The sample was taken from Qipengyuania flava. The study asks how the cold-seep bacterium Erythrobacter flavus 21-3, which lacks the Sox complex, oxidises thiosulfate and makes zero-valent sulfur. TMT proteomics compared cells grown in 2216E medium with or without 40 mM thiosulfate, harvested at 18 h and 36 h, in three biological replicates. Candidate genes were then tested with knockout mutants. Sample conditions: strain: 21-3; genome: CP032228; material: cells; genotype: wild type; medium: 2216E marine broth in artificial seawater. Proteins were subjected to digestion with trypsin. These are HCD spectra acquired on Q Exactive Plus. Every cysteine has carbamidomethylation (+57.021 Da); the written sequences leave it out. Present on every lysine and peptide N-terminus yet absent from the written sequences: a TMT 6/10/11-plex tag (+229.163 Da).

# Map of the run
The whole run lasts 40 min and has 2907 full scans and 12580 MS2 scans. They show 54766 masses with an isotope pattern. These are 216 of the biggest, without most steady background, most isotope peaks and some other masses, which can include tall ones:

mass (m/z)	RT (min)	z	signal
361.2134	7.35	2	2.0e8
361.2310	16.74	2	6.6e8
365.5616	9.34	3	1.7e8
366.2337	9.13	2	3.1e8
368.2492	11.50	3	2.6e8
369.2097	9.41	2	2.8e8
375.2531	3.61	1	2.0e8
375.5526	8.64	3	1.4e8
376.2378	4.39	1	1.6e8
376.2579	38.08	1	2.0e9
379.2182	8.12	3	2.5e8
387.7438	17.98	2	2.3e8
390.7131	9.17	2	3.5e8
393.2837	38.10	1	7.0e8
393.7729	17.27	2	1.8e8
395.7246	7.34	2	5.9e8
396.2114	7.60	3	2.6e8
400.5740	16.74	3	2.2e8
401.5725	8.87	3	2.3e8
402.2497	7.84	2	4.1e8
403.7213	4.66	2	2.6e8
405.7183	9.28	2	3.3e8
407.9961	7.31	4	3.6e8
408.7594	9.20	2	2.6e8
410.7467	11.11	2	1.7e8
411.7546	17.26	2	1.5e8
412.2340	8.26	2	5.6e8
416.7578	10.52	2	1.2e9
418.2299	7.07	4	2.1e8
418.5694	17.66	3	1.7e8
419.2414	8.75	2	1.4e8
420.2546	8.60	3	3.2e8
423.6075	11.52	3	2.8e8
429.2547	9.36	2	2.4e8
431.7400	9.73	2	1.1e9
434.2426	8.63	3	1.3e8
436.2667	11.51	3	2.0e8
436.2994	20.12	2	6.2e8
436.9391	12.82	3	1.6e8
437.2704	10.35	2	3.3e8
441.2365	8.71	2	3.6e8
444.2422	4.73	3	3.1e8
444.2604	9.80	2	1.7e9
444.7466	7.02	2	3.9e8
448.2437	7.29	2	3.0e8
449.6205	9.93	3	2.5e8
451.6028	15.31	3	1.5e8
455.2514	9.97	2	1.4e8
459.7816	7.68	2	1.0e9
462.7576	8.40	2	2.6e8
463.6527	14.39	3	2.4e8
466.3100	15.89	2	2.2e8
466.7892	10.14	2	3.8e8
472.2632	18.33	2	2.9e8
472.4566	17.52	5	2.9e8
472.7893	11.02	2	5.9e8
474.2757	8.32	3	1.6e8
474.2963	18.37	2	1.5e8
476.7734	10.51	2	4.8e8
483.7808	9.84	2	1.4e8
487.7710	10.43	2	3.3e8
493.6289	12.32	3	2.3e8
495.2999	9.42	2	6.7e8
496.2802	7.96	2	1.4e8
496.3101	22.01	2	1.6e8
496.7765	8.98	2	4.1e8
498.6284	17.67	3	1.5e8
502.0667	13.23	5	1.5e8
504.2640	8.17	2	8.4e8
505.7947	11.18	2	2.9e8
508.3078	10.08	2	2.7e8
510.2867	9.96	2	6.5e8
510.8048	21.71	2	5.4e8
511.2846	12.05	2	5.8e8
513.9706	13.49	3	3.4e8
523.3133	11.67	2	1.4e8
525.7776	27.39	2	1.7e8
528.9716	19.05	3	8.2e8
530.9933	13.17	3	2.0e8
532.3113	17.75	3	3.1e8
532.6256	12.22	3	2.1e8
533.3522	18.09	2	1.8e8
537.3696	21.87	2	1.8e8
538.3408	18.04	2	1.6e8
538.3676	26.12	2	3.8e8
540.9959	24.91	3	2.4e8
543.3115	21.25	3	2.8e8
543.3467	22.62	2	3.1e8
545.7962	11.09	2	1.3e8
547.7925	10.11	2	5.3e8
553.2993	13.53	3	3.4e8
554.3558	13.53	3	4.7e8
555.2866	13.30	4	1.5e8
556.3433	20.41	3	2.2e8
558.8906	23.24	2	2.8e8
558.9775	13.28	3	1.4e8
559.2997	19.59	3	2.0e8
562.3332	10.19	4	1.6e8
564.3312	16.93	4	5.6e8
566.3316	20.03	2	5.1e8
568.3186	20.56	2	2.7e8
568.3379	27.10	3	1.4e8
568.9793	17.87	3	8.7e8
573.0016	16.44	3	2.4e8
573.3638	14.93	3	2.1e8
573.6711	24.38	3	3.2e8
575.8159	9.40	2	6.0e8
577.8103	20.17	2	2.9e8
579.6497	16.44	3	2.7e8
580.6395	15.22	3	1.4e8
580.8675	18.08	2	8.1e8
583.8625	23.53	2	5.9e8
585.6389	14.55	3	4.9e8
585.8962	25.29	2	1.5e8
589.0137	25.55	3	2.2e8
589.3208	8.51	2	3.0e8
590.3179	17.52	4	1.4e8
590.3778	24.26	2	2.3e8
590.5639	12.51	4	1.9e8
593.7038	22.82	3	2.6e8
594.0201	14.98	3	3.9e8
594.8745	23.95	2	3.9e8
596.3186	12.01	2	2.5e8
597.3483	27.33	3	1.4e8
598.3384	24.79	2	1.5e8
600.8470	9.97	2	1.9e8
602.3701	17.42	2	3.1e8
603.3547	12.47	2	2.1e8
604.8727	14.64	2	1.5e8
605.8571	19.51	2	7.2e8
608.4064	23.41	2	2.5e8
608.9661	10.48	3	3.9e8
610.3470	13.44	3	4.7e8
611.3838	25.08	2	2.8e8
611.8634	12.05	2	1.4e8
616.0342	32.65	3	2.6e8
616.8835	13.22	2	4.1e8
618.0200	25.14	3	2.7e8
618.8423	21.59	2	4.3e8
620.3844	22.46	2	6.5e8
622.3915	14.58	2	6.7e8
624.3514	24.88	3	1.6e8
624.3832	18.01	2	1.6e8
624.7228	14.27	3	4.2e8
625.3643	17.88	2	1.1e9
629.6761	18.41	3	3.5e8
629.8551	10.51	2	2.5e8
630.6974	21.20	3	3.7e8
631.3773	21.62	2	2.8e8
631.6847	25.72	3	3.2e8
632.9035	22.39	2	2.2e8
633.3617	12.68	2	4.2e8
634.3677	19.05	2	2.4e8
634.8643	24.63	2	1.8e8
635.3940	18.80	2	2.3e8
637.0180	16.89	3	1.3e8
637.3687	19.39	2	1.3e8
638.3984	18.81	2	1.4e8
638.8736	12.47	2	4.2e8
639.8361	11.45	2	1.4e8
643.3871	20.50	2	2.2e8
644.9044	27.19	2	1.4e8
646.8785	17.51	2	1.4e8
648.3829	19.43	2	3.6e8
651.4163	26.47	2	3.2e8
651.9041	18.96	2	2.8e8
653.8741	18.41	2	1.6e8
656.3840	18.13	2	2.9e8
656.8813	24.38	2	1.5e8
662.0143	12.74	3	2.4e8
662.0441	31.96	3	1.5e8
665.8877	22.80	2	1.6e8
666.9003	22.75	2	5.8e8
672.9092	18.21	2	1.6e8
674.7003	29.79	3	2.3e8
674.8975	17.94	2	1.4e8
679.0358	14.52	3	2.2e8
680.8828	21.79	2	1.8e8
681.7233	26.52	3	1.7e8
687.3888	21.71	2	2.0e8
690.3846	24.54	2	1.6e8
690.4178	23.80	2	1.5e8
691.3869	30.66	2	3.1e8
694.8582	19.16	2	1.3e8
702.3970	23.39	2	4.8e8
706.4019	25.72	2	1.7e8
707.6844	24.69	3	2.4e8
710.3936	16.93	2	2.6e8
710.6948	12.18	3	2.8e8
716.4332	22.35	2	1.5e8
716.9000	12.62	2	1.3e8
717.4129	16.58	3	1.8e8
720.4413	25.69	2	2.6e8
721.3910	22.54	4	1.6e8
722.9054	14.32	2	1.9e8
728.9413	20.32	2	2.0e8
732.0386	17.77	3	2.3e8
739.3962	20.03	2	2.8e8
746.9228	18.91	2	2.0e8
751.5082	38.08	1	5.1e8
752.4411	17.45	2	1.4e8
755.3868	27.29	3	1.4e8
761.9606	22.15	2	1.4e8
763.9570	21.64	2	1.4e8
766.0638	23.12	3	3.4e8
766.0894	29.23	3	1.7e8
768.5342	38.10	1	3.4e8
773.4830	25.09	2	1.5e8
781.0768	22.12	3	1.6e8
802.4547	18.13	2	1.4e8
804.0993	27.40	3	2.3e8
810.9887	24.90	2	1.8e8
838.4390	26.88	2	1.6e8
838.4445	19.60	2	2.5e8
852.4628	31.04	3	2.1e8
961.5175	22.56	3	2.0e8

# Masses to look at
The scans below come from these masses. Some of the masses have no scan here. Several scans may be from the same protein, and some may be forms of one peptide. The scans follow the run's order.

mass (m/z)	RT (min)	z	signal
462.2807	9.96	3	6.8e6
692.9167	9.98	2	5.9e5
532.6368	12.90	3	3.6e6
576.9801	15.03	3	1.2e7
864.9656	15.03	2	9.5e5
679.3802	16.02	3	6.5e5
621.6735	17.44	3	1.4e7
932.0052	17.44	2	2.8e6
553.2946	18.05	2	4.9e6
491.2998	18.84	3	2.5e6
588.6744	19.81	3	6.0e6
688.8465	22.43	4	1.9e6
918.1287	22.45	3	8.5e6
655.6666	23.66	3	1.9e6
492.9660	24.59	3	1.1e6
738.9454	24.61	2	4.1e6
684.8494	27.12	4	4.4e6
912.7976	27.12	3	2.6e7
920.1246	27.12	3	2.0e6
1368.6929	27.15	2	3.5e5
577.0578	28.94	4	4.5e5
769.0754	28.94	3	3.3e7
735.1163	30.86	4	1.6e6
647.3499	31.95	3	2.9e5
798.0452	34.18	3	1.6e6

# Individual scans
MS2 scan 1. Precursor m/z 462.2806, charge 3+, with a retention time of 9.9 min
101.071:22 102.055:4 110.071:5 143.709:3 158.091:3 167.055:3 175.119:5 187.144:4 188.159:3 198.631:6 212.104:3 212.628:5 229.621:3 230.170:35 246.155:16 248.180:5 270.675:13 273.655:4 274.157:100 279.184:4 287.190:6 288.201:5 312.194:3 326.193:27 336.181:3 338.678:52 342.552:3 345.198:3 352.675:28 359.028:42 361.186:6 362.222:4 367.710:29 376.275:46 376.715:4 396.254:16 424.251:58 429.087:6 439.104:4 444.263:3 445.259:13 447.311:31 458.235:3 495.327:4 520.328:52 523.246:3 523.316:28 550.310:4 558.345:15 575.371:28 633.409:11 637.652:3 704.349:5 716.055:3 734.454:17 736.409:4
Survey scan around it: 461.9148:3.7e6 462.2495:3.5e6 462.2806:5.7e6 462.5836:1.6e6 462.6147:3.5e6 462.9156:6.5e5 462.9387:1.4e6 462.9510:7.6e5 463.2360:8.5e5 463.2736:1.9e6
Top candidate: GHVQTLGSK (prob. 99%)
Source protein: DNA recombination protein RmuC homolog (rmuC, A0A5P6NAR3, Qipengyuania flava)
Fragment annotation:
376.28 → y1
520.33 → y3
633.41 → y4
734.45 → y5
287.19 → b1
424.25 → b2
212.63 → b2++
523.32 → b3
326.19 → b4++
376.72 → b5++
367.71 → b5-H2O++
396.25 → a2
495.33 → a3
101.07 → Q immonium
110.07 → H immonium
230.17 → tag ion

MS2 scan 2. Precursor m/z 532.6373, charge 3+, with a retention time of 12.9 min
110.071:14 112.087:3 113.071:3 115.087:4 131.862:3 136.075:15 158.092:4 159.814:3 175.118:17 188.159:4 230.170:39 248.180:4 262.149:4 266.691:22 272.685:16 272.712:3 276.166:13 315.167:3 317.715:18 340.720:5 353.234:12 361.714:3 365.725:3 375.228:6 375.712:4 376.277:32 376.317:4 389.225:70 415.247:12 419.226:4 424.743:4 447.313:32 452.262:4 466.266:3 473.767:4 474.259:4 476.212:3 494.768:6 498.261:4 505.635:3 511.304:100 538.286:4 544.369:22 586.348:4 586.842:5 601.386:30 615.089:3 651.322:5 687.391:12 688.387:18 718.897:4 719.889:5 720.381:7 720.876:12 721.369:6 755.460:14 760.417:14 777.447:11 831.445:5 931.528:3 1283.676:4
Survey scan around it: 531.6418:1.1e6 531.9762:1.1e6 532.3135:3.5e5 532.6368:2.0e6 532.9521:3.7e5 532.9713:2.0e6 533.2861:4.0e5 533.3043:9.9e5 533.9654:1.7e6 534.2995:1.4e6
Top candidate: RLYDAM(ox)GPAK (prob. 99%)
Source protein: Adenosine kinase (D0Y83_03240, A0A5P6N8T0, Qipengyuania flava)
Fragment annotation:
376.28 → y1
447.31 → y2
544.37 → y3
272.69 → y3++
601.39 → y4
777.45 → b4
389.23 → b4++
424.74 → b5++
498.26 → b6++
755.46 → y6-CH4SO
760.42 → b4-NH3
831.45 → b5-NH3
511.30 → precursor-CH4SO+++
112.09 → R-NH3 immonium
136.08 → Y immonium
230.17 → tag ion

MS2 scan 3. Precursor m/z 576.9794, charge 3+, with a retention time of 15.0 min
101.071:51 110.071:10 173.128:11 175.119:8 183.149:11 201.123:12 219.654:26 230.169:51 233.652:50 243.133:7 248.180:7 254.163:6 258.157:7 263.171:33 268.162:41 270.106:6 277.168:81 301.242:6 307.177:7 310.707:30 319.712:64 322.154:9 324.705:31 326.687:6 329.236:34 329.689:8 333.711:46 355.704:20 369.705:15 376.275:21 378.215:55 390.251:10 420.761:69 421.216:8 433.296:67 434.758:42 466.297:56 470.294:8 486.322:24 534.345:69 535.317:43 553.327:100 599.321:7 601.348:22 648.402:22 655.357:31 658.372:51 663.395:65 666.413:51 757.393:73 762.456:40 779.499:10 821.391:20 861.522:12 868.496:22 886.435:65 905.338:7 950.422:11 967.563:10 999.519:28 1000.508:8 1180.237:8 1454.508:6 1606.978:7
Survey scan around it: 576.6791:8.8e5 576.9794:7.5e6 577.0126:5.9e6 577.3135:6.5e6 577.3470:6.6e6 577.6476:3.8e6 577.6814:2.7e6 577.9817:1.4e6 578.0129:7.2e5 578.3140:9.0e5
Top candidate: VHSILEGTNQVM(ox)R (prob. 99%)
Source protein: Acyl-CoA dehydrogenase (EKJ_08630, A0A3T1CG99, Qipengyuania flava)
Fragment annotation:
175.12 → y1
322.15 → y2
821.39 → y7
329.24 → b1
466.30 → b2
233.65 → b2++
553.33 → b3
277.17 → b3++
666.41 → b4
333.71 → b4++
779.50 → b5
390.25 → b5++
258.16 → y2-CH4SO
599.32 → y5-CH4SO
757.39 → y7-CH4SO
886.44 → y8-CH4SO
999.52 → y9-CH4SO
535.32 → b3-H2O
268.16 → b3-H2O++
648.40 → b4-H2O
324.71 → b4-H2O++
301.24 → a1
101.07 → Q immonium
110.07 → H immonium
230.17 → tag ion

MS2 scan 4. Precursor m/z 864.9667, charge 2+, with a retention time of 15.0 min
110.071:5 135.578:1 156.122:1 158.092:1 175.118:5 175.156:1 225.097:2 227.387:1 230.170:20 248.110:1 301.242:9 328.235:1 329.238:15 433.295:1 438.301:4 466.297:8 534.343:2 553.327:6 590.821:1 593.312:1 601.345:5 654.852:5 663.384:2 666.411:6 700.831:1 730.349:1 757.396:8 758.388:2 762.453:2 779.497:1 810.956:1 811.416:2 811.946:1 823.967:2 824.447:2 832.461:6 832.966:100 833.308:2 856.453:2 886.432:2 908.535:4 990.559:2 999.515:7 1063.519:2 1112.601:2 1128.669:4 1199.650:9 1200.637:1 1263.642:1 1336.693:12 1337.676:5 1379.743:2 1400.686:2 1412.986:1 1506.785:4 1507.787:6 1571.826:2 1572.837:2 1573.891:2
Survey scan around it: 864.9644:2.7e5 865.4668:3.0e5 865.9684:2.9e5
Same neutral mass as scan 3, in a different charge state and at about the same time. The peaks in common include scan 3's b1, b2, b3, b4, b5 and y1.
Top candidate: VHSILEGTNQVM(ox)R (prob. 99%)
Source protein: Acyl-CoA dehydrogenase (EKJ_08630, A0A3T1CG99, Qipengyuania flava)
Fragment annotation:
175.12 → y1
1063.52 → y9
1263.64 → y11
1400.69 → y12
329.24 → b1
466.30 → b2
553.33 → b3
666.41 → b4
779.50 → b5
908.54 → b6
590.82 → b9++
654.85 → b10++
158.09 → y1-NH3
757.40 → y7-CH4SO
886.43 → y8-CH4SO
999.52 → y9-CH4SO
1112.60 → y10-CH4SO
1336.69 → y12-CH4SO
301.24 → a1
438.30 → a2
832.97 → precursor-CH4SO++
856.45 → precursor-NH3++
110.07 → H immonium
230.17 → tag ion
Probably mixed in: YEAAPEAHHDHLIDVETGK/3 at m/z 864.11, with y2 433.30, y3 534.34, b3 593.31, y4 663.38, y5 762.45, y7 990.56

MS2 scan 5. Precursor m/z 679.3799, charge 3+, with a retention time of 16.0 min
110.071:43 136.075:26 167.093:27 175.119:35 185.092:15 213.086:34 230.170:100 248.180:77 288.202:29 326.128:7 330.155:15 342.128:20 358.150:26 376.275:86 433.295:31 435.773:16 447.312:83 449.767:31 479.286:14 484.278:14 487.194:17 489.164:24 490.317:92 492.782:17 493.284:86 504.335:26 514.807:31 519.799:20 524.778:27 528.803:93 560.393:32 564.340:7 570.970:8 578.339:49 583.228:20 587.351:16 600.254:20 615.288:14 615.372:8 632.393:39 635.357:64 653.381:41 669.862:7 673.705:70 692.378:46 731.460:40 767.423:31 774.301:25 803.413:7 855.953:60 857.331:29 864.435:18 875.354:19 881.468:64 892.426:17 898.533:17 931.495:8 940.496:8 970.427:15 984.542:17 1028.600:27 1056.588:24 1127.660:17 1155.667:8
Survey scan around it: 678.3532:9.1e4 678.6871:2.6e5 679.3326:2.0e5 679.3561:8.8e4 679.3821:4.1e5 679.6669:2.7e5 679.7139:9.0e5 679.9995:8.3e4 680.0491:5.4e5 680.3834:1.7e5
Top candidate: RVGGGLESAVNNYNK (prob. 99%)
Source protein: DNA recombination protein RmuC homolog (rmuC, A0A5P6NAR3, Qipengyuania flava)
Fragment annotation:
376.28 → y1
490.32 → y2
653.38 → y3
767.42 → y4
881.47 → y5
898.53 → b7
449.77 → b7++
493.28 → b8++
1056.59 → b9
528.80 → b9++
1155.67 → b10
578.34 → b10++
635.36 → b11++
692.38 → b12++
864.44 → y5-NH3
484.28 → b8-H2O++
519.80 → b9-H2O++
1028.60 → a9
673.71 → precursor-NH3+++
136.08 → Y immonium
230.17 → tag ion

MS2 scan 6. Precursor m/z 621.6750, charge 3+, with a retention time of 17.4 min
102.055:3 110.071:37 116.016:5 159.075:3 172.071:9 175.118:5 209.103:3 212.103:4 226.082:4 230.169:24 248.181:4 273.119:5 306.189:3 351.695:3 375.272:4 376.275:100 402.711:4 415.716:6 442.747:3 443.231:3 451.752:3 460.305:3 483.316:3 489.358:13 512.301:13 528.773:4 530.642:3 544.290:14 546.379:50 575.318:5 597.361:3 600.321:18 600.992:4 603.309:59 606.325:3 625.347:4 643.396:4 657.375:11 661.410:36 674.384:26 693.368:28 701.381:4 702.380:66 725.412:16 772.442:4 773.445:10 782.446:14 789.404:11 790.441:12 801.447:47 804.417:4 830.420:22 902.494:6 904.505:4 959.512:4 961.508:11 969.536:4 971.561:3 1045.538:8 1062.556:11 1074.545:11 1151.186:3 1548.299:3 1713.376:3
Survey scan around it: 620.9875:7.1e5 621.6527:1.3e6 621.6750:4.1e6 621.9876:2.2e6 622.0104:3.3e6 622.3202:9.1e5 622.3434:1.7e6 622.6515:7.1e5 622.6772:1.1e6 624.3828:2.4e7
Top candidate: VGGCVVTGNEDGIK (prob. 99%)
Source protein: Flavodoxin (EKJ_15560, A0A3T1CI97, Qipengyuania flava)
Fragment annotation:
376.28 → y1
489.36 → y2
546.38 → y3
661.41 → y4
790.44 → y5
904.51 → y6
961.51 → y7
1062.56 → y8
603.31 → b4
702.38 → b5
801.45 → b6
902.49 → b7
959.51 → b8
643.40 → y4-H2O
772.44 → y5-H2O
1045.54 → y8-NH3
575.32 → a4
674.38 → a5
159.08 → internal TG
172.07 → internal GN
273.12 → internal TGN
102.06 → E immonium
230.17 → tag ion

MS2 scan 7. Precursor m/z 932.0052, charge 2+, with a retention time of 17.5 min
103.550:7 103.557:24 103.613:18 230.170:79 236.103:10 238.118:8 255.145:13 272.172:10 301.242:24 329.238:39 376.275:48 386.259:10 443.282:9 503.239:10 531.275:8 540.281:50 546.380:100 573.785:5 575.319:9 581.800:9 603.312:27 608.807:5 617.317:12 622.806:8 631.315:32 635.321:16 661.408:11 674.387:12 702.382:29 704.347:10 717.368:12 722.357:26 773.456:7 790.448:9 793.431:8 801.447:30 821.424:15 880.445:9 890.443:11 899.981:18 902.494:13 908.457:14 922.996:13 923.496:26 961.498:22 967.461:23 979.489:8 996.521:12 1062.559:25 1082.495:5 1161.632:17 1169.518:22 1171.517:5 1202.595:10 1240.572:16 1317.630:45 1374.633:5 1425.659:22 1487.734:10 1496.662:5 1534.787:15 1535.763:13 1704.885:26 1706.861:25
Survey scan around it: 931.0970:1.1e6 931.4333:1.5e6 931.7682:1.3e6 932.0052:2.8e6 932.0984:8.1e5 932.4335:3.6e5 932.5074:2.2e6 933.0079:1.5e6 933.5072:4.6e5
Same neutral mass as scan 6, at another charge and at about the same time. The peaks in common include that scan's b5, b6, b7, y1, y3, y4, y5 and y8.
Top candidate: VGGCVVTGNEDGIK (prob. 99%)
Source protein: Flavodoxin (EKJ_15560, A0A3T1CI97, Qipengyuania flava)
Fragment annotation:
376.28 → y1
546.38 → y3
661.41 → y4
790.45 → y5
1062.56 → y8
1161.63 → y9
329.24 → b1
386.26 → b2
443.28 → b3
603.31 → b4
702.38 → b5
801.45 → b6
902.49 → b7
1202.60 → b10
1317.63 → b11
1487.73 → b13
301.24 → a1
575.32 → a4
674.39 → a5
773.46 → a6
923.00 → precursor-H2O++
923.50 → precursor-NH3++
230.17 → tag ion

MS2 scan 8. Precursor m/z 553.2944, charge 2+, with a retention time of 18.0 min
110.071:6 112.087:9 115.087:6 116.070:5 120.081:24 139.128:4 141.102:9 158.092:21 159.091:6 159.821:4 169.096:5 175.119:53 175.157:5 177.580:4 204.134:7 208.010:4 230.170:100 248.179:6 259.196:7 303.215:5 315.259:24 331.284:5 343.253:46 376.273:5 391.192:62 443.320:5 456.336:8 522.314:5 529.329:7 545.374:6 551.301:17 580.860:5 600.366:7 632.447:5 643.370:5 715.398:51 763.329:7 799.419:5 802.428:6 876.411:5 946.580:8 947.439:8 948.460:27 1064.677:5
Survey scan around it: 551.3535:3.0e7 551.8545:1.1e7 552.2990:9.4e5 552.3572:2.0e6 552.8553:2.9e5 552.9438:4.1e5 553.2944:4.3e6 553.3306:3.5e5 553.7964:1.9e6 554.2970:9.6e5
Top candidate: LWADSER (prob. 99%)
Source protein: Probable oxidoreductase (D0Y83_04395, A0A5P6N990, Qipengyuania flava)
Fragment annotation:
175.12 → y1
391.19 → y3
763.33 → y6
343.25 → b1
529.33 → b2
600.37 → b3
715.40 → b4
802.43 → b5
158.09 → y1-NH3
315.26 → a1
112.09 → R-NH3 immonium
159.09 → W immonium
230.17 → tag ion

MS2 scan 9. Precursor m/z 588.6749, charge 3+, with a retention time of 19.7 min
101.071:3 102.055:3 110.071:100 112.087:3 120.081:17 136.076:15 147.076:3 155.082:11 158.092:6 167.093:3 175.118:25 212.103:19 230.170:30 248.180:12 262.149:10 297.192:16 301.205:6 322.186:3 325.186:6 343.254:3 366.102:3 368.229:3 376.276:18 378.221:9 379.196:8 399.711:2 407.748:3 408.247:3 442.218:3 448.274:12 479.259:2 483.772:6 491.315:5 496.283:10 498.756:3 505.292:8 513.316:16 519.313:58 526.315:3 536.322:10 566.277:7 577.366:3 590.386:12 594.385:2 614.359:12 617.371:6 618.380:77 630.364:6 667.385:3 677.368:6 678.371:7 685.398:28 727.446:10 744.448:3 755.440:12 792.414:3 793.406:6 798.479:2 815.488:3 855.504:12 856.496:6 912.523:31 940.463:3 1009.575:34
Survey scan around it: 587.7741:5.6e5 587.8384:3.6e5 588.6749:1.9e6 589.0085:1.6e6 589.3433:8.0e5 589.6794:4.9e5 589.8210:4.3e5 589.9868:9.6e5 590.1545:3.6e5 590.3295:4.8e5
Top candidate: AFAVHPGGIATPLQR (prob. 99%)
Source protein: Probable oxidoreductase (D0Y83_04395, A0A5P6N990, Qipengyuania flava)
Fragment annotation:
175.12 → y1
513.32 → y4
614.36 → y5
685.40 → y6
798.48 → y7
855.50 → y8
912.52 → y9
1009.58 → y10
505.29 → y10++
301.21 → b1
448.27 → b2
519.31 → b3
618.38 → b4
755.44 → b5
378.22 → b5++
483.77 → b8++
158.09 → y1-NH3
496.28 → y4-NH3
667.39 → y6-H2O
491.32 → a3
590.39 → a4
727.45 → a5
155.08 → internal PG
212.10 → internal PGG
325.19 → internal PGGI
101.07 → Q immonium
110.07 → H immonium
112.09 → R-NH3 immonium
120.08 → F immonium
230.17 → tag ion

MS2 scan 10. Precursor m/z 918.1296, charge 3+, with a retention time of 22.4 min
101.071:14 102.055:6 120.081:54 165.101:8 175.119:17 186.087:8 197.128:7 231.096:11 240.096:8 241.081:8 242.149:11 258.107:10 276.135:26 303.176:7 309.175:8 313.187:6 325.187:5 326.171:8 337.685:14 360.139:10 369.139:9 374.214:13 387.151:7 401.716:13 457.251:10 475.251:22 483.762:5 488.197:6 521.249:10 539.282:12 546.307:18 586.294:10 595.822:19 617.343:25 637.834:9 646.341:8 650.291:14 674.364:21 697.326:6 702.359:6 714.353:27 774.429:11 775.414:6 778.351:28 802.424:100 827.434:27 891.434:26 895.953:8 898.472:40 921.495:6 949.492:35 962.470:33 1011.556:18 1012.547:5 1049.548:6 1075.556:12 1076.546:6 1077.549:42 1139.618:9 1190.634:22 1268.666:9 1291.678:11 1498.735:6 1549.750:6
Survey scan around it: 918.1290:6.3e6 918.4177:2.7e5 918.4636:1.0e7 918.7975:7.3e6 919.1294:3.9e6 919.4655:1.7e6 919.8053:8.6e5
Top candidate: TTNAGQFQLTEEQLAIQEM(ox)AQR (prob. 99%)
Source protein: Acyl-CoA dehydrogenase (EKJ_08630, A0A3T1CG99, Qipengyuania flava)
Fragment annotation:
175.12 → y1
303.18 → y2
374.21 → y3
521.25 → y4
650.29 → y5
778.35 → y6
891.43 → y7
962.47 → y8
1075.56 → y9
546.31 → b3
617.34 → b4
674.36 → b5
802.42 → b6
949.49 → b7
1077.55 → b8
1190.63 → b9
1291.68 → b10
457.25 → y4-CH4SO
586.29 → y5-CH4SO
714.35 → y6-CH4SO
827.43 → y7-CH4SO
898.47 → y8-CH4SO
1011.56 → y9-CH4SO
1139.62 → y10-CH4SO
774.43 → a6
921.50 → a7
1049.55 → a8
186.09 → internal NA
231.10 → internal TE
240.10 → internal EQ-H2O
242.15 → internal QL
258.11 → internal EQ
276.14 → internal QF
313.19 → internal QLA
360.14 → internal TEE
369.14 → internal EEQ-H2O
387.15 → internal EEQ
488.20 → internal TEEQ
101.07 → Q immonium
102.06 → E immonium
120.08 → F immonium

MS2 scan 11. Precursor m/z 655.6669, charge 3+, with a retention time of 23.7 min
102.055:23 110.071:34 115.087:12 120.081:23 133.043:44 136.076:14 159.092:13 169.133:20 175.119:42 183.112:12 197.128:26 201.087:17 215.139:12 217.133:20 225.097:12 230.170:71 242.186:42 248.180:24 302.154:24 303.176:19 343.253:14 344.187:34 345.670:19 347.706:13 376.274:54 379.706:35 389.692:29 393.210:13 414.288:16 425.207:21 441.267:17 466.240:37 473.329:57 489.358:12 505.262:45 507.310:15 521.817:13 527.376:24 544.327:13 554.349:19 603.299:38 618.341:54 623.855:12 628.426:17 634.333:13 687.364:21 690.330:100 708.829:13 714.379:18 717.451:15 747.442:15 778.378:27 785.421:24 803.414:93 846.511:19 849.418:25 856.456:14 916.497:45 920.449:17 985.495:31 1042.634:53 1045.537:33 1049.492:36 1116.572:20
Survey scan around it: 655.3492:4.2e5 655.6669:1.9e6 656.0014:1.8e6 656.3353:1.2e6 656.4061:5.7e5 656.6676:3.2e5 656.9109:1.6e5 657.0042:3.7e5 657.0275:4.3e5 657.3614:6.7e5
Top candidate: M(ox)GAICAAEIISHYGAR (prob. 99%)
Source protein: Adenosine kinase (D0Y83_03240, A0A5P6N8T0, Qipengyuania flava)
Fragment annotation:
175.12 → y1
303.18 → y3
466.24 → y4
603.30 → y5
302.15 → y5++
690.33 → y6
345.67 → y6++
803.41 → y7
916.50 → y8
1045.54 → y9
1116.57 → y10
505.26 → b3
618.34 → b4
778.38 → b5
849.42 → b6
920.45 → b7
1049.49 → b8
393.21 → y7-H2O++
441.27 → b3-CH4SO
554.35 → b4-CH4SO
714.38 → b5-CH4SO
785.42 → b6-CH4SO
856.46 → b7-CH4SO
985.50 → b8-CH4SO
634.33 → precursor-CH4SO+++
201.09 → internal AE
225.10 → internal SH
102.06 → E immonium
110.07 → H immonium
133.04 → C(cam) immonium
136.08 → Y immonium
230.17 → tag ion

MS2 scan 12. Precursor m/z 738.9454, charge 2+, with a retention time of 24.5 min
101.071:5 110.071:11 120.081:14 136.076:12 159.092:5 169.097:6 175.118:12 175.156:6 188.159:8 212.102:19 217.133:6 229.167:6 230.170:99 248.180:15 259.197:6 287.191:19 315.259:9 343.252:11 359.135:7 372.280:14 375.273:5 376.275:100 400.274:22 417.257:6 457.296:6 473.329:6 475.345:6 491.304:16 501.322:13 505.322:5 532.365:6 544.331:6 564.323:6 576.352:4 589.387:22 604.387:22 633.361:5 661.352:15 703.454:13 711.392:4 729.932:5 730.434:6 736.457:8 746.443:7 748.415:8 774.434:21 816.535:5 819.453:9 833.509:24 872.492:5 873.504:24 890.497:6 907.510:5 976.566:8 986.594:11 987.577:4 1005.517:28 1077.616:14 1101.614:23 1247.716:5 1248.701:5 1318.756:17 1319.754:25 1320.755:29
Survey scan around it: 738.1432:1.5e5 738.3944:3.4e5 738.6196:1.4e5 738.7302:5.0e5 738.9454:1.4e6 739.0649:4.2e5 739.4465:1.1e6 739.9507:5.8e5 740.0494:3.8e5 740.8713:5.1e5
Top candidate: GITCLVIDK (prob. 99%)
Source protein: Acyl-CoA dehydrogenase (EKJ_08630, A0A3T1CG99, Qipengyuania flava)
Fragment annotation:
376.28 → y1
491.30 → y2
604.39 → y3
703.45 → y4
816.54 → y5
976.57 → y6
1077.62 → y7
287.19 → b1
400.27 → b2
501.32 → b3
661.35 → b4
774.43 → b5
873.50 → b6
986.59 → b7
1101.61 → b8
259.20 → a1
372.28 → a2
473.33 → a3
633.36 → a4
746.44 → a5
729.93 → precursor-H2O++
730.43 → precursor-NH3++
230.17 → tag ion

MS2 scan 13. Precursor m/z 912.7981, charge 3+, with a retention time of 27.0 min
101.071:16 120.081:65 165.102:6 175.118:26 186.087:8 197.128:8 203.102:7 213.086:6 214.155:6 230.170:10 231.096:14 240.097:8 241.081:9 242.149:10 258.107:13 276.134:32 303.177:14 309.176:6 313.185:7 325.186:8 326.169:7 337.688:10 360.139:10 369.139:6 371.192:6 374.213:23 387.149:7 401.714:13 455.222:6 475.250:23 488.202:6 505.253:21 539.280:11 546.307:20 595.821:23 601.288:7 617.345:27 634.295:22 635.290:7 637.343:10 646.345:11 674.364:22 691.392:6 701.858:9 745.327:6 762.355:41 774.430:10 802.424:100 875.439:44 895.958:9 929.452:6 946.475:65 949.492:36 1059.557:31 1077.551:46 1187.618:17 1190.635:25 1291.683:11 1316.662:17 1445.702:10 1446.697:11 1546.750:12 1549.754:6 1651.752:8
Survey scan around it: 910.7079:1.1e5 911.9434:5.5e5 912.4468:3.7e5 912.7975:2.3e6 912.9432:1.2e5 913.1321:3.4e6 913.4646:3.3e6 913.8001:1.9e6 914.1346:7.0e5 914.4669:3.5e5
Against scan 10, this peptide measures about 15.99 Da lighter. Shared peaks include that scan's b6, b7, b8, b9, b10, y1, y2 and y3. Moved by the same mass: that scan's y4 to 505.25, y5 to 634.30, y6 to 762.36, y7 to 875.44, y8 to 946.48.
Top candidate: TTNAGQFQLTEEQLAIQEMAQR (prob. 99%)
Source protein: Acyl-CoA dehydrogenase (EKJ_08630, A0A3T1CG99, Qipengyuania flava)
Fragment annotation:
175.12 → y1
303.18 → y2
374.21 → y3
505.25 → y4
634.30 → y5
762.36 → y6
875.44 → y7
946.48 → y8
1059.56 → y9
1187.62 → y10
1316.66 → y11
1445.70 → y12
1546.75 → y13
546.31 → b3
617.35 → b4
674.36 → b5
802.42 → b6
949.49 → b7
1077.55 → b8
1190.64 → b9
1291.68 → b10
1549.75 → b12
745.33 → y6-NH3
929.45 → y8-NH3
774.43 → a6
186.09 → internal NA
203.10 → internal TE-CO
213.09 → internal TE-H2O
214.16 → internal QL-CO
231.10 → internal TE
240.10 → internal EQ-H2O
242.15 → internal QL
258.11 → internal EQ
276.13 → internal QF
313.19 → internal QLA
360.14 → internal TEE
369.14 → internal EEQ-H2O
371.19 → internal EQL
387.15 → internal EEQ
101.07 → Q immonium
120.08 → F immonium
230.17 → tag ion
1446.70 → y12 isotope

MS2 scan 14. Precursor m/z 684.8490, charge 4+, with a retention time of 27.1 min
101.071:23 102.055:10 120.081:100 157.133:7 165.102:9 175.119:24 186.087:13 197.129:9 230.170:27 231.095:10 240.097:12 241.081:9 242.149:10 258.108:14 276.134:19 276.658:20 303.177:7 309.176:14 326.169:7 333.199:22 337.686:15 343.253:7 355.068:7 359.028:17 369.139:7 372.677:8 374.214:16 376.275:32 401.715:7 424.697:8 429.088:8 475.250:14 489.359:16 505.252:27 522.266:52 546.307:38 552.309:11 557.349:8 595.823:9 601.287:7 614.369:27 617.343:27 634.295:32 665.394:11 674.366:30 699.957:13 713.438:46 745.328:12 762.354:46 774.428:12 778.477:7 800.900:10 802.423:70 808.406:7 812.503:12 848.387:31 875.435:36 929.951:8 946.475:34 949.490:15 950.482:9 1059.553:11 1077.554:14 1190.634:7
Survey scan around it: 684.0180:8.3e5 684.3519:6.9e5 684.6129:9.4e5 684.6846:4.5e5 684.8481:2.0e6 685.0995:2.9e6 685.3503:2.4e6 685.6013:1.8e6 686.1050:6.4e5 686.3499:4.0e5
Same neutral mass as scan 13, in a different charge state and at about the same time. Shared peaks include scan 13's y2, y3, y4, y5, y6, y7, y8 and y9.
Top candidate: TTNAGQFQLTEEQLAIQEMAQR (prob. 99%)
Source protein: Acyl-CoA dehydrogenase (EKJ_08630, A0A3T1CG99, Qipengyuania flava)
Fragment annotation:
175.12 → y1
303.18 → y2
374.21 → y3
505.25 → y4
634.30 → y5
762.35 → y6
875.44 → y7
946.48 → y8
1059.55 → y9
546.31 → b3
617.34 → b4
674.37 → b5
802.42 → b6
949.49 → b7
1077.55 → b8
1190.63 → b9
745.33 → y6-NH3
372.68 → y6-H2O++
774.43 → a6
186.09 → internal NA
231.10 → internal TE
240.10 → internal EQ-H2O
242.15 → internal QL
258.11 → internal EQ
276.13 → internal QF
101.07 → Q immonium
102.06 → E immonium
120.08 → F immonium
230.17 → tag ion

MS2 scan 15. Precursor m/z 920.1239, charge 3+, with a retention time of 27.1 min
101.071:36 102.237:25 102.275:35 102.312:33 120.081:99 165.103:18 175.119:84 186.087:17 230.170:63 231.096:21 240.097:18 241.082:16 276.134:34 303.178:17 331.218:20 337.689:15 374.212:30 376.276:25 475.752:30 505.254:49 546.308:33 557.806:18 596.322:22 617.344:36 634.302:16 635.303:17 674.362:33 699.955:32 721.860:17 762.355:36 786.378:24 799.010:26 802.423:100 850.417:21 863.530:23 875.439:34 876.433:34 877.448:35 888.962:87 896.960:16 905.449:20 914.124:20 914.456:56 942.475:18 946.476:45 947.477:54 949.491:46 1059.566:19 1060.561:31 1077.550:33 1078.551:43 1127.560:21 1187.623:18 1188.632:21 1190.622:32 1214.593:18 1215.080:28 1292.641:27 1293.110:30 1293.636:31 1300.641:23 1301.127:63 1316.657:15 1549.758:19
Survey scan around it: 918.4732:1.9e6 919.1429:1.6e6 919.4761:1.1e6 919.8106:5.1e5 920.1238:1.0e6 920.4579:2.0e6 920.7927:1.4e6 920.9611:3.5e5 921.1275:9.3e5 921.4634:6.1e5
Relative to scan 13, this peptide measures about 21.98 Da heavier. The peaks in common include scan 13's y4, y5, y6, y7, y8, y9, y10 and y11.
Top candidate: TTNAGQFQLTEEQLAIQEMAQR and a sodium ion in place of a proton (+21.982 Da), position not fixed by the fragments (prob. 90%)
Source protein: Acyl-CoA dehydrogenase (EKJ_08630, A0A3T1CG99, Qipengyuania flava)
Fragment annotation:
175.12 → y1
303.18 → y2
374.21 → y3
505.25 → y4
634.30 → y5
762.36 → y6
875.44 → y7
946.48 → y8
1059.57 → y9
1187.62 → y10
1316.66 → y11
905.45 → y15++
331.22 → b1
546.31 → b3
617.34 → b4
674.36 → b5
802.42 → b6
949.49 → b7
1077.55 → b8
914.12 → precursor-H2O+++
914.46 → precursor-NH3+++
186.09 → internal NA
276.13 → internal QF
101.07 → Q immonium
120.08 → F immonium
230.17 → tag ion
1078.55 → b8 isotope
1188.63 → y10 isotope

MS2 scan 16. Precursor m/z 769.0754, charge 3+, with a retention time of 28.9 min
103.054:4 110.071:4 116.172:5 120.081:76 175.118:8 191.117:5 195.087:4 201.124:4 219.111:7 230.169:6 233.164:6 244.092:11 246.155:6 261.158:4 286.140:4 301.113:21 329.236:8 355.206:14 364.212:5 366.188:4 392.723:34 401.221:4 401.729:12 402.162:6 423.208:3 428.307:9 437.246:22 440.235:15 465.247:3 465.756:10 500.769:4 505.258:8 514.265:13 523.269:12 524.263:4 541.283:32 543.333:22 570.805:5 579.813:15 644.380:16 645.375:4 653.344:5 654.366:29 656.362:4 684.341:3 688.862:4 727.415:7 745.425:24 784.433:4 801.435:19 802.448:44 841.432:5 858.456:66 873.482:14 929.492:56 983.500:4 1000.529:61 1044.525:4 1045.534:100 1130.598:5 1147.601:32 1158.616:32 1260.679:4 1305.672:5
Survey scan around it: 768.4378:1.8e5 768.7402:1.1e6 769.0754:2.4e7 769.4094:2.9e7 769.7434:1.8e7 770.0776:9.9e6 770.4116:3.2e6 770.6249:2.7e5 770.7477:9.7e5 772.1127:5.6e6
Top candidate: VVDTTGAGDLFAAGFLTGHAR (prob. 99%)
Source protein: Adenosine kinase (D0Y83_03240, A0A5P6N8T0, Qipengyuania flava)
Fragment annotation:
175.12 → y1
246.16 → y2
440.24 → y4
541.28 → y5
654.37 → y6
801.44 → y7
401.22 → y7++
858.46 → y8
929.49 → y9
465.25 → y9++
1000.53 → y10
500.77 → y10++
1147.60 → y11
1260.68 → y12
329.24 → b1
428.31 → b2
543.33 → b3
644.38 → b4
745.43 → b5
802.45 → b6
873.48 → b7
1045.53 → b9
1158.62 → b10
366.19 → y3-NH3
423.21 → y4-NH3
523.27 → y5-H2O
841.43 → y8-NH3
983.50 → y10-NH3
727.42 → b5-H2O
784.43 → b6-H2O
191.12 → internal FA-CO
195.09 → internal GH
219.11 → internal FA
233.16 → internal LF-CO
244.09 → internal AGD
261.16 → internal LF
286.14 → internal GDL
301.11 → internal GAGD
110.07 → H immonium
120.08 → F immonium
230.17 → tag ion

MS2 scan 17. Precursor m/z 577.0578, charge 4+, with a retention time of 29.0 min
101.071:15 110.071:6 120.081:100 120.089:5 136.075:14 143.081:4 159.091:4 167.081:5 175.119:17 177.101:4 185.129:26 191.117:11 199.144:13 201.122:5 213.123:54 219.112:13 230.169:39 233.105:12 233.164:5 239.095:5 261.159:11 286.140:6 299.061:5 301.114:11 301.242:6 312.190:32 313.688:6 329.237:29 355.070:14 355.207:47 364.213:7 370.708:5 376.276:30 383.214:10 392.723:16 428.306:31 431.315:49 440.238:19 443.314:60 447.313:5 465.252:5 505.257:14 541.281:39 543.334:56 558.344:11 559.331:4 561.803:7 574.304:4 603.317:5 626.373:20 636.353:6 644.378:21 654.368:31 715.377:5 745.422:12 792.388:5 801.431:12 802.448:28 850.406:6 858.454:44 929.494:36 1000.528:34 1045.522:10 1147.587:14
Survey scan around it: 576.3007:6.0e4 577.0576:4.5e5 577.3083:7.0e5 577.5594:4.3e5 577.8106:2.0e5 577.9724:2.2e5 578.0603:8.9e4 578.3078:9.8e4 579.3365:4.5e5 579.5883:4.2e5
The same neutral mass as scan 16, in a different charge state and at about the same time. Recurring here: that scan's y5, y6, y7, y8, y9, y9++, y10 and y11.
Top candidate: VVDTTGAGDLFAAGFLTGHAR (prob. 99%)
Source protein: Adenosine kinase (D0Y83_03240, A0A5P6N8T0, Qipengyuania flava)
Fragment annotation:
175.12 → y1
383.21 → y3
440.24 → y4
541.28 → y5
654.37 → y6
801.43 → y7
858.45 → y8
929.49 → y9
465.25 → y9++
1000.53 → y10
1147.59 → y11
574.30 → y11++
329.24 → b1
428.31 → b2
543.33 → b3
644.38 → b4
745.42 → b5
802.45 → b6
1045.52 → b9
636.35 → y6-H2O
626.37 → b4-H2O
301.24 → a1
143.08 → internal AA
191.12 → internal FA-CO
219.11 → internal FA
233.16 → internal LF-CO
261.16 → internal LF
286.14 → internal GDL
301.11 → internal GAGD
110.07 → H immonium
120.08 → F immonium
230.17 → tag ion

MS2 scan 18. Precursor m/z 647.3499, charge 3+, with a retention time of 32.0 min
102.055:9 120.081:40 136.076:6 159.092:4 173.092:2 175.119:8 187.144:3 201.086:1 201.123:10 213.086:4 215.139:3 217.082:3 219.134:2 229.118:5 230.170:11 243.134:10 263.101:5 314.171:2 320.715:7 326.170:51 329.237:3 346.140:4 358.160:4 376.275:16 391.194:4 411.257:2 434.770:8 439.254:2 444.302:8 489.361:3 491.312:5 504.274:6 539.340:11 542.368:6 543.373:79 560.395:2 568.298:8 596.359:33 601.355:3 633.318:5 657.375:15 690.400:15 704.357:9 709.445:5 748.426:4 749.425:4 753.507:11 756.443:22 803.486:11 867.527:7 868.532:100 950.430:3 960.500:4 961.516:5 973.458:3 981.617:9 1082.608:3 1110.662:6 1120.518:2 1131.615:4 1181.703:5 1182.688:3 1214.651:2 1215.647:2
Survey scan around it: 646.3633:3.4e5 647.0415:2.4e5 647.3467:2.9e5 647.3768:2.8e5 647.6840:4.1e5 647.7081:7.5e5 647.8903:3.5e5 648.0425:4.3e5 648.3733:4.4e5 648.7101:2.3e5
Top candidate: no peptide assigned

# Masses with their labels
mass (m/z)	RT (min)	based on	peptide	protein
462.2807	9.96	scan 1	GHVQTLGSK	rmuC
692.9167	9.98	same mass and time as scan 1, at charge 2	GHVQTLGSK	rmuC
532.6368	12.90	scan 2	RLYDAM(ox)GPAK	Adenosine kinase (A0A5P6N8T0)
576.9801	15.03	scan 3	VHSILEGTNQVM(ox)R	Acyl-CoA dehydrogenase (A0A3T1CG99)
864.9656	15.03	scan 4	VHSILEGTNQVM(ox)R	Acyl-CoA dehydrogenase (A0A3T1CG99)
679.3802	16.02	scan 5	RVGGGLESAVNNYNK	rmuC
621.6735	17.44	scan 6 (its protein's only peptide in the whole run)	VGGCVVTGNEDGIK	Flavodoxin (A0A3T1CI97) (rests on one peptide)
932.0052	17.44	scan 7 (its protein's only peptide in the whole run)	VGGCVVTGNEDGIK	Flavodoxin (A0A3T1CI97) (rests on one peptide)
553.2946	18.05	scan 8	LWADSER	Probable oxidoreductase (A0A5P6N990)
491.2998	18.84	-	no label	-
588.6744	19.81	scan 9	AFAVHPGGIATPLQR	Probable oxidoreductase (A0A5P6N990)
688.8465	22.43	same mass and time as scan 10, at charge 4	TTNAGQFQLTEEQLAIQEM(ox)AQR	Acyl-CoA dehydrogenase (A0A3T1CG99)
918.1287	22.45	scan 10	TTNAGQFQLTEEQLAIQEM(ox)AQR	Acyl-CoA dehydrogenase (A0A3T1CG99)
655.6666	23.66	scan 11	M(ox)GAICAAEIISHYGAR	Adenosine kinase (A0A5P6N8T0)
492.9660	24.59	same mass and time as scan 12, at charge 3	GITCLVIDK	Acyl-CoA dehydrogenase (A0A3T1CG99)
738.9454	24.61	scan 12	GITCLVIDK	Acyl-CoA dehydrogenase (A0A3T1CG99)
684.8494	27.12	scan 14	TTNAGQFQLTEEQLAIQEMAQR	Acyl-CoA dehydrogenase (A0A3T1CG99)
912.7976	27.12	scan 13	TTNAGQFQLTEEQLAIQEMAQR	Acyl-CoA dehydrogenase (A0A3T1CG99)
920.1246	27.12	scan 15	TTNAGQFQLTEEQLAIQEMAQR, carrying a sodium ion in place of a proton (+21.982 Da) at an undetermined site	Acyl-CoA dehydrogenase (A0A3T1CG99)
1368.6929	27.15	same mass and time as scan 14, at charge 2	TTNAGQFQLTEEQLAIQEMAQR	Acyl-CoA dehydrogenase (A0A3T1CG99)
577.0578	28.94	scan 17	VVDTTGAGDLFAAGFLTGHAR	Adenosine kinase (A0A5P6N8T0)
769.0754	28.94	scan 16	VVDTTGAGDLFAAGFLTGHAR	Adenosine kinase (A0A5P6N8T0)
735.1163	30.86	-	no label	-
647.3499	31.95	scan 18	no label	-
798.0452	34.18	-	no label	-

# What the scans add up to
- Scans 1 and 5: 2 peptides of DNA recombination protein RmuC homolog (rmuC, A0A5P6NAR3, Qipengyuania flava). These scans cover residues 312-320 and 413-427 of its 480 residues.
- Scans 2, 11, 16 and 17: 3 peptides of Adenosine kinase (D0Y83_03240, A0A5P6N8T0, Qipengyuania flava). These scans cover residues 47-56, 272-292 and 302-317 of its 331 residues.
- Scans 3, 4, 10, 12, 13, 14 and 15: 3 peptides of Acyl-CoA dehydrogenase (EKJ_08630, A0A3T1CG99, Qipengyuania flava). These scans cover residues 2-23, 183-191 and 362-374 of its 384 residues.
- Scans 8 and 9: 2 peptides of Probable oxidoreductase (D0Y83_04395, A0A5P6N990, Qipengyuania flava). These scans cover residues 211-225 and 307-313 of its 321 residues.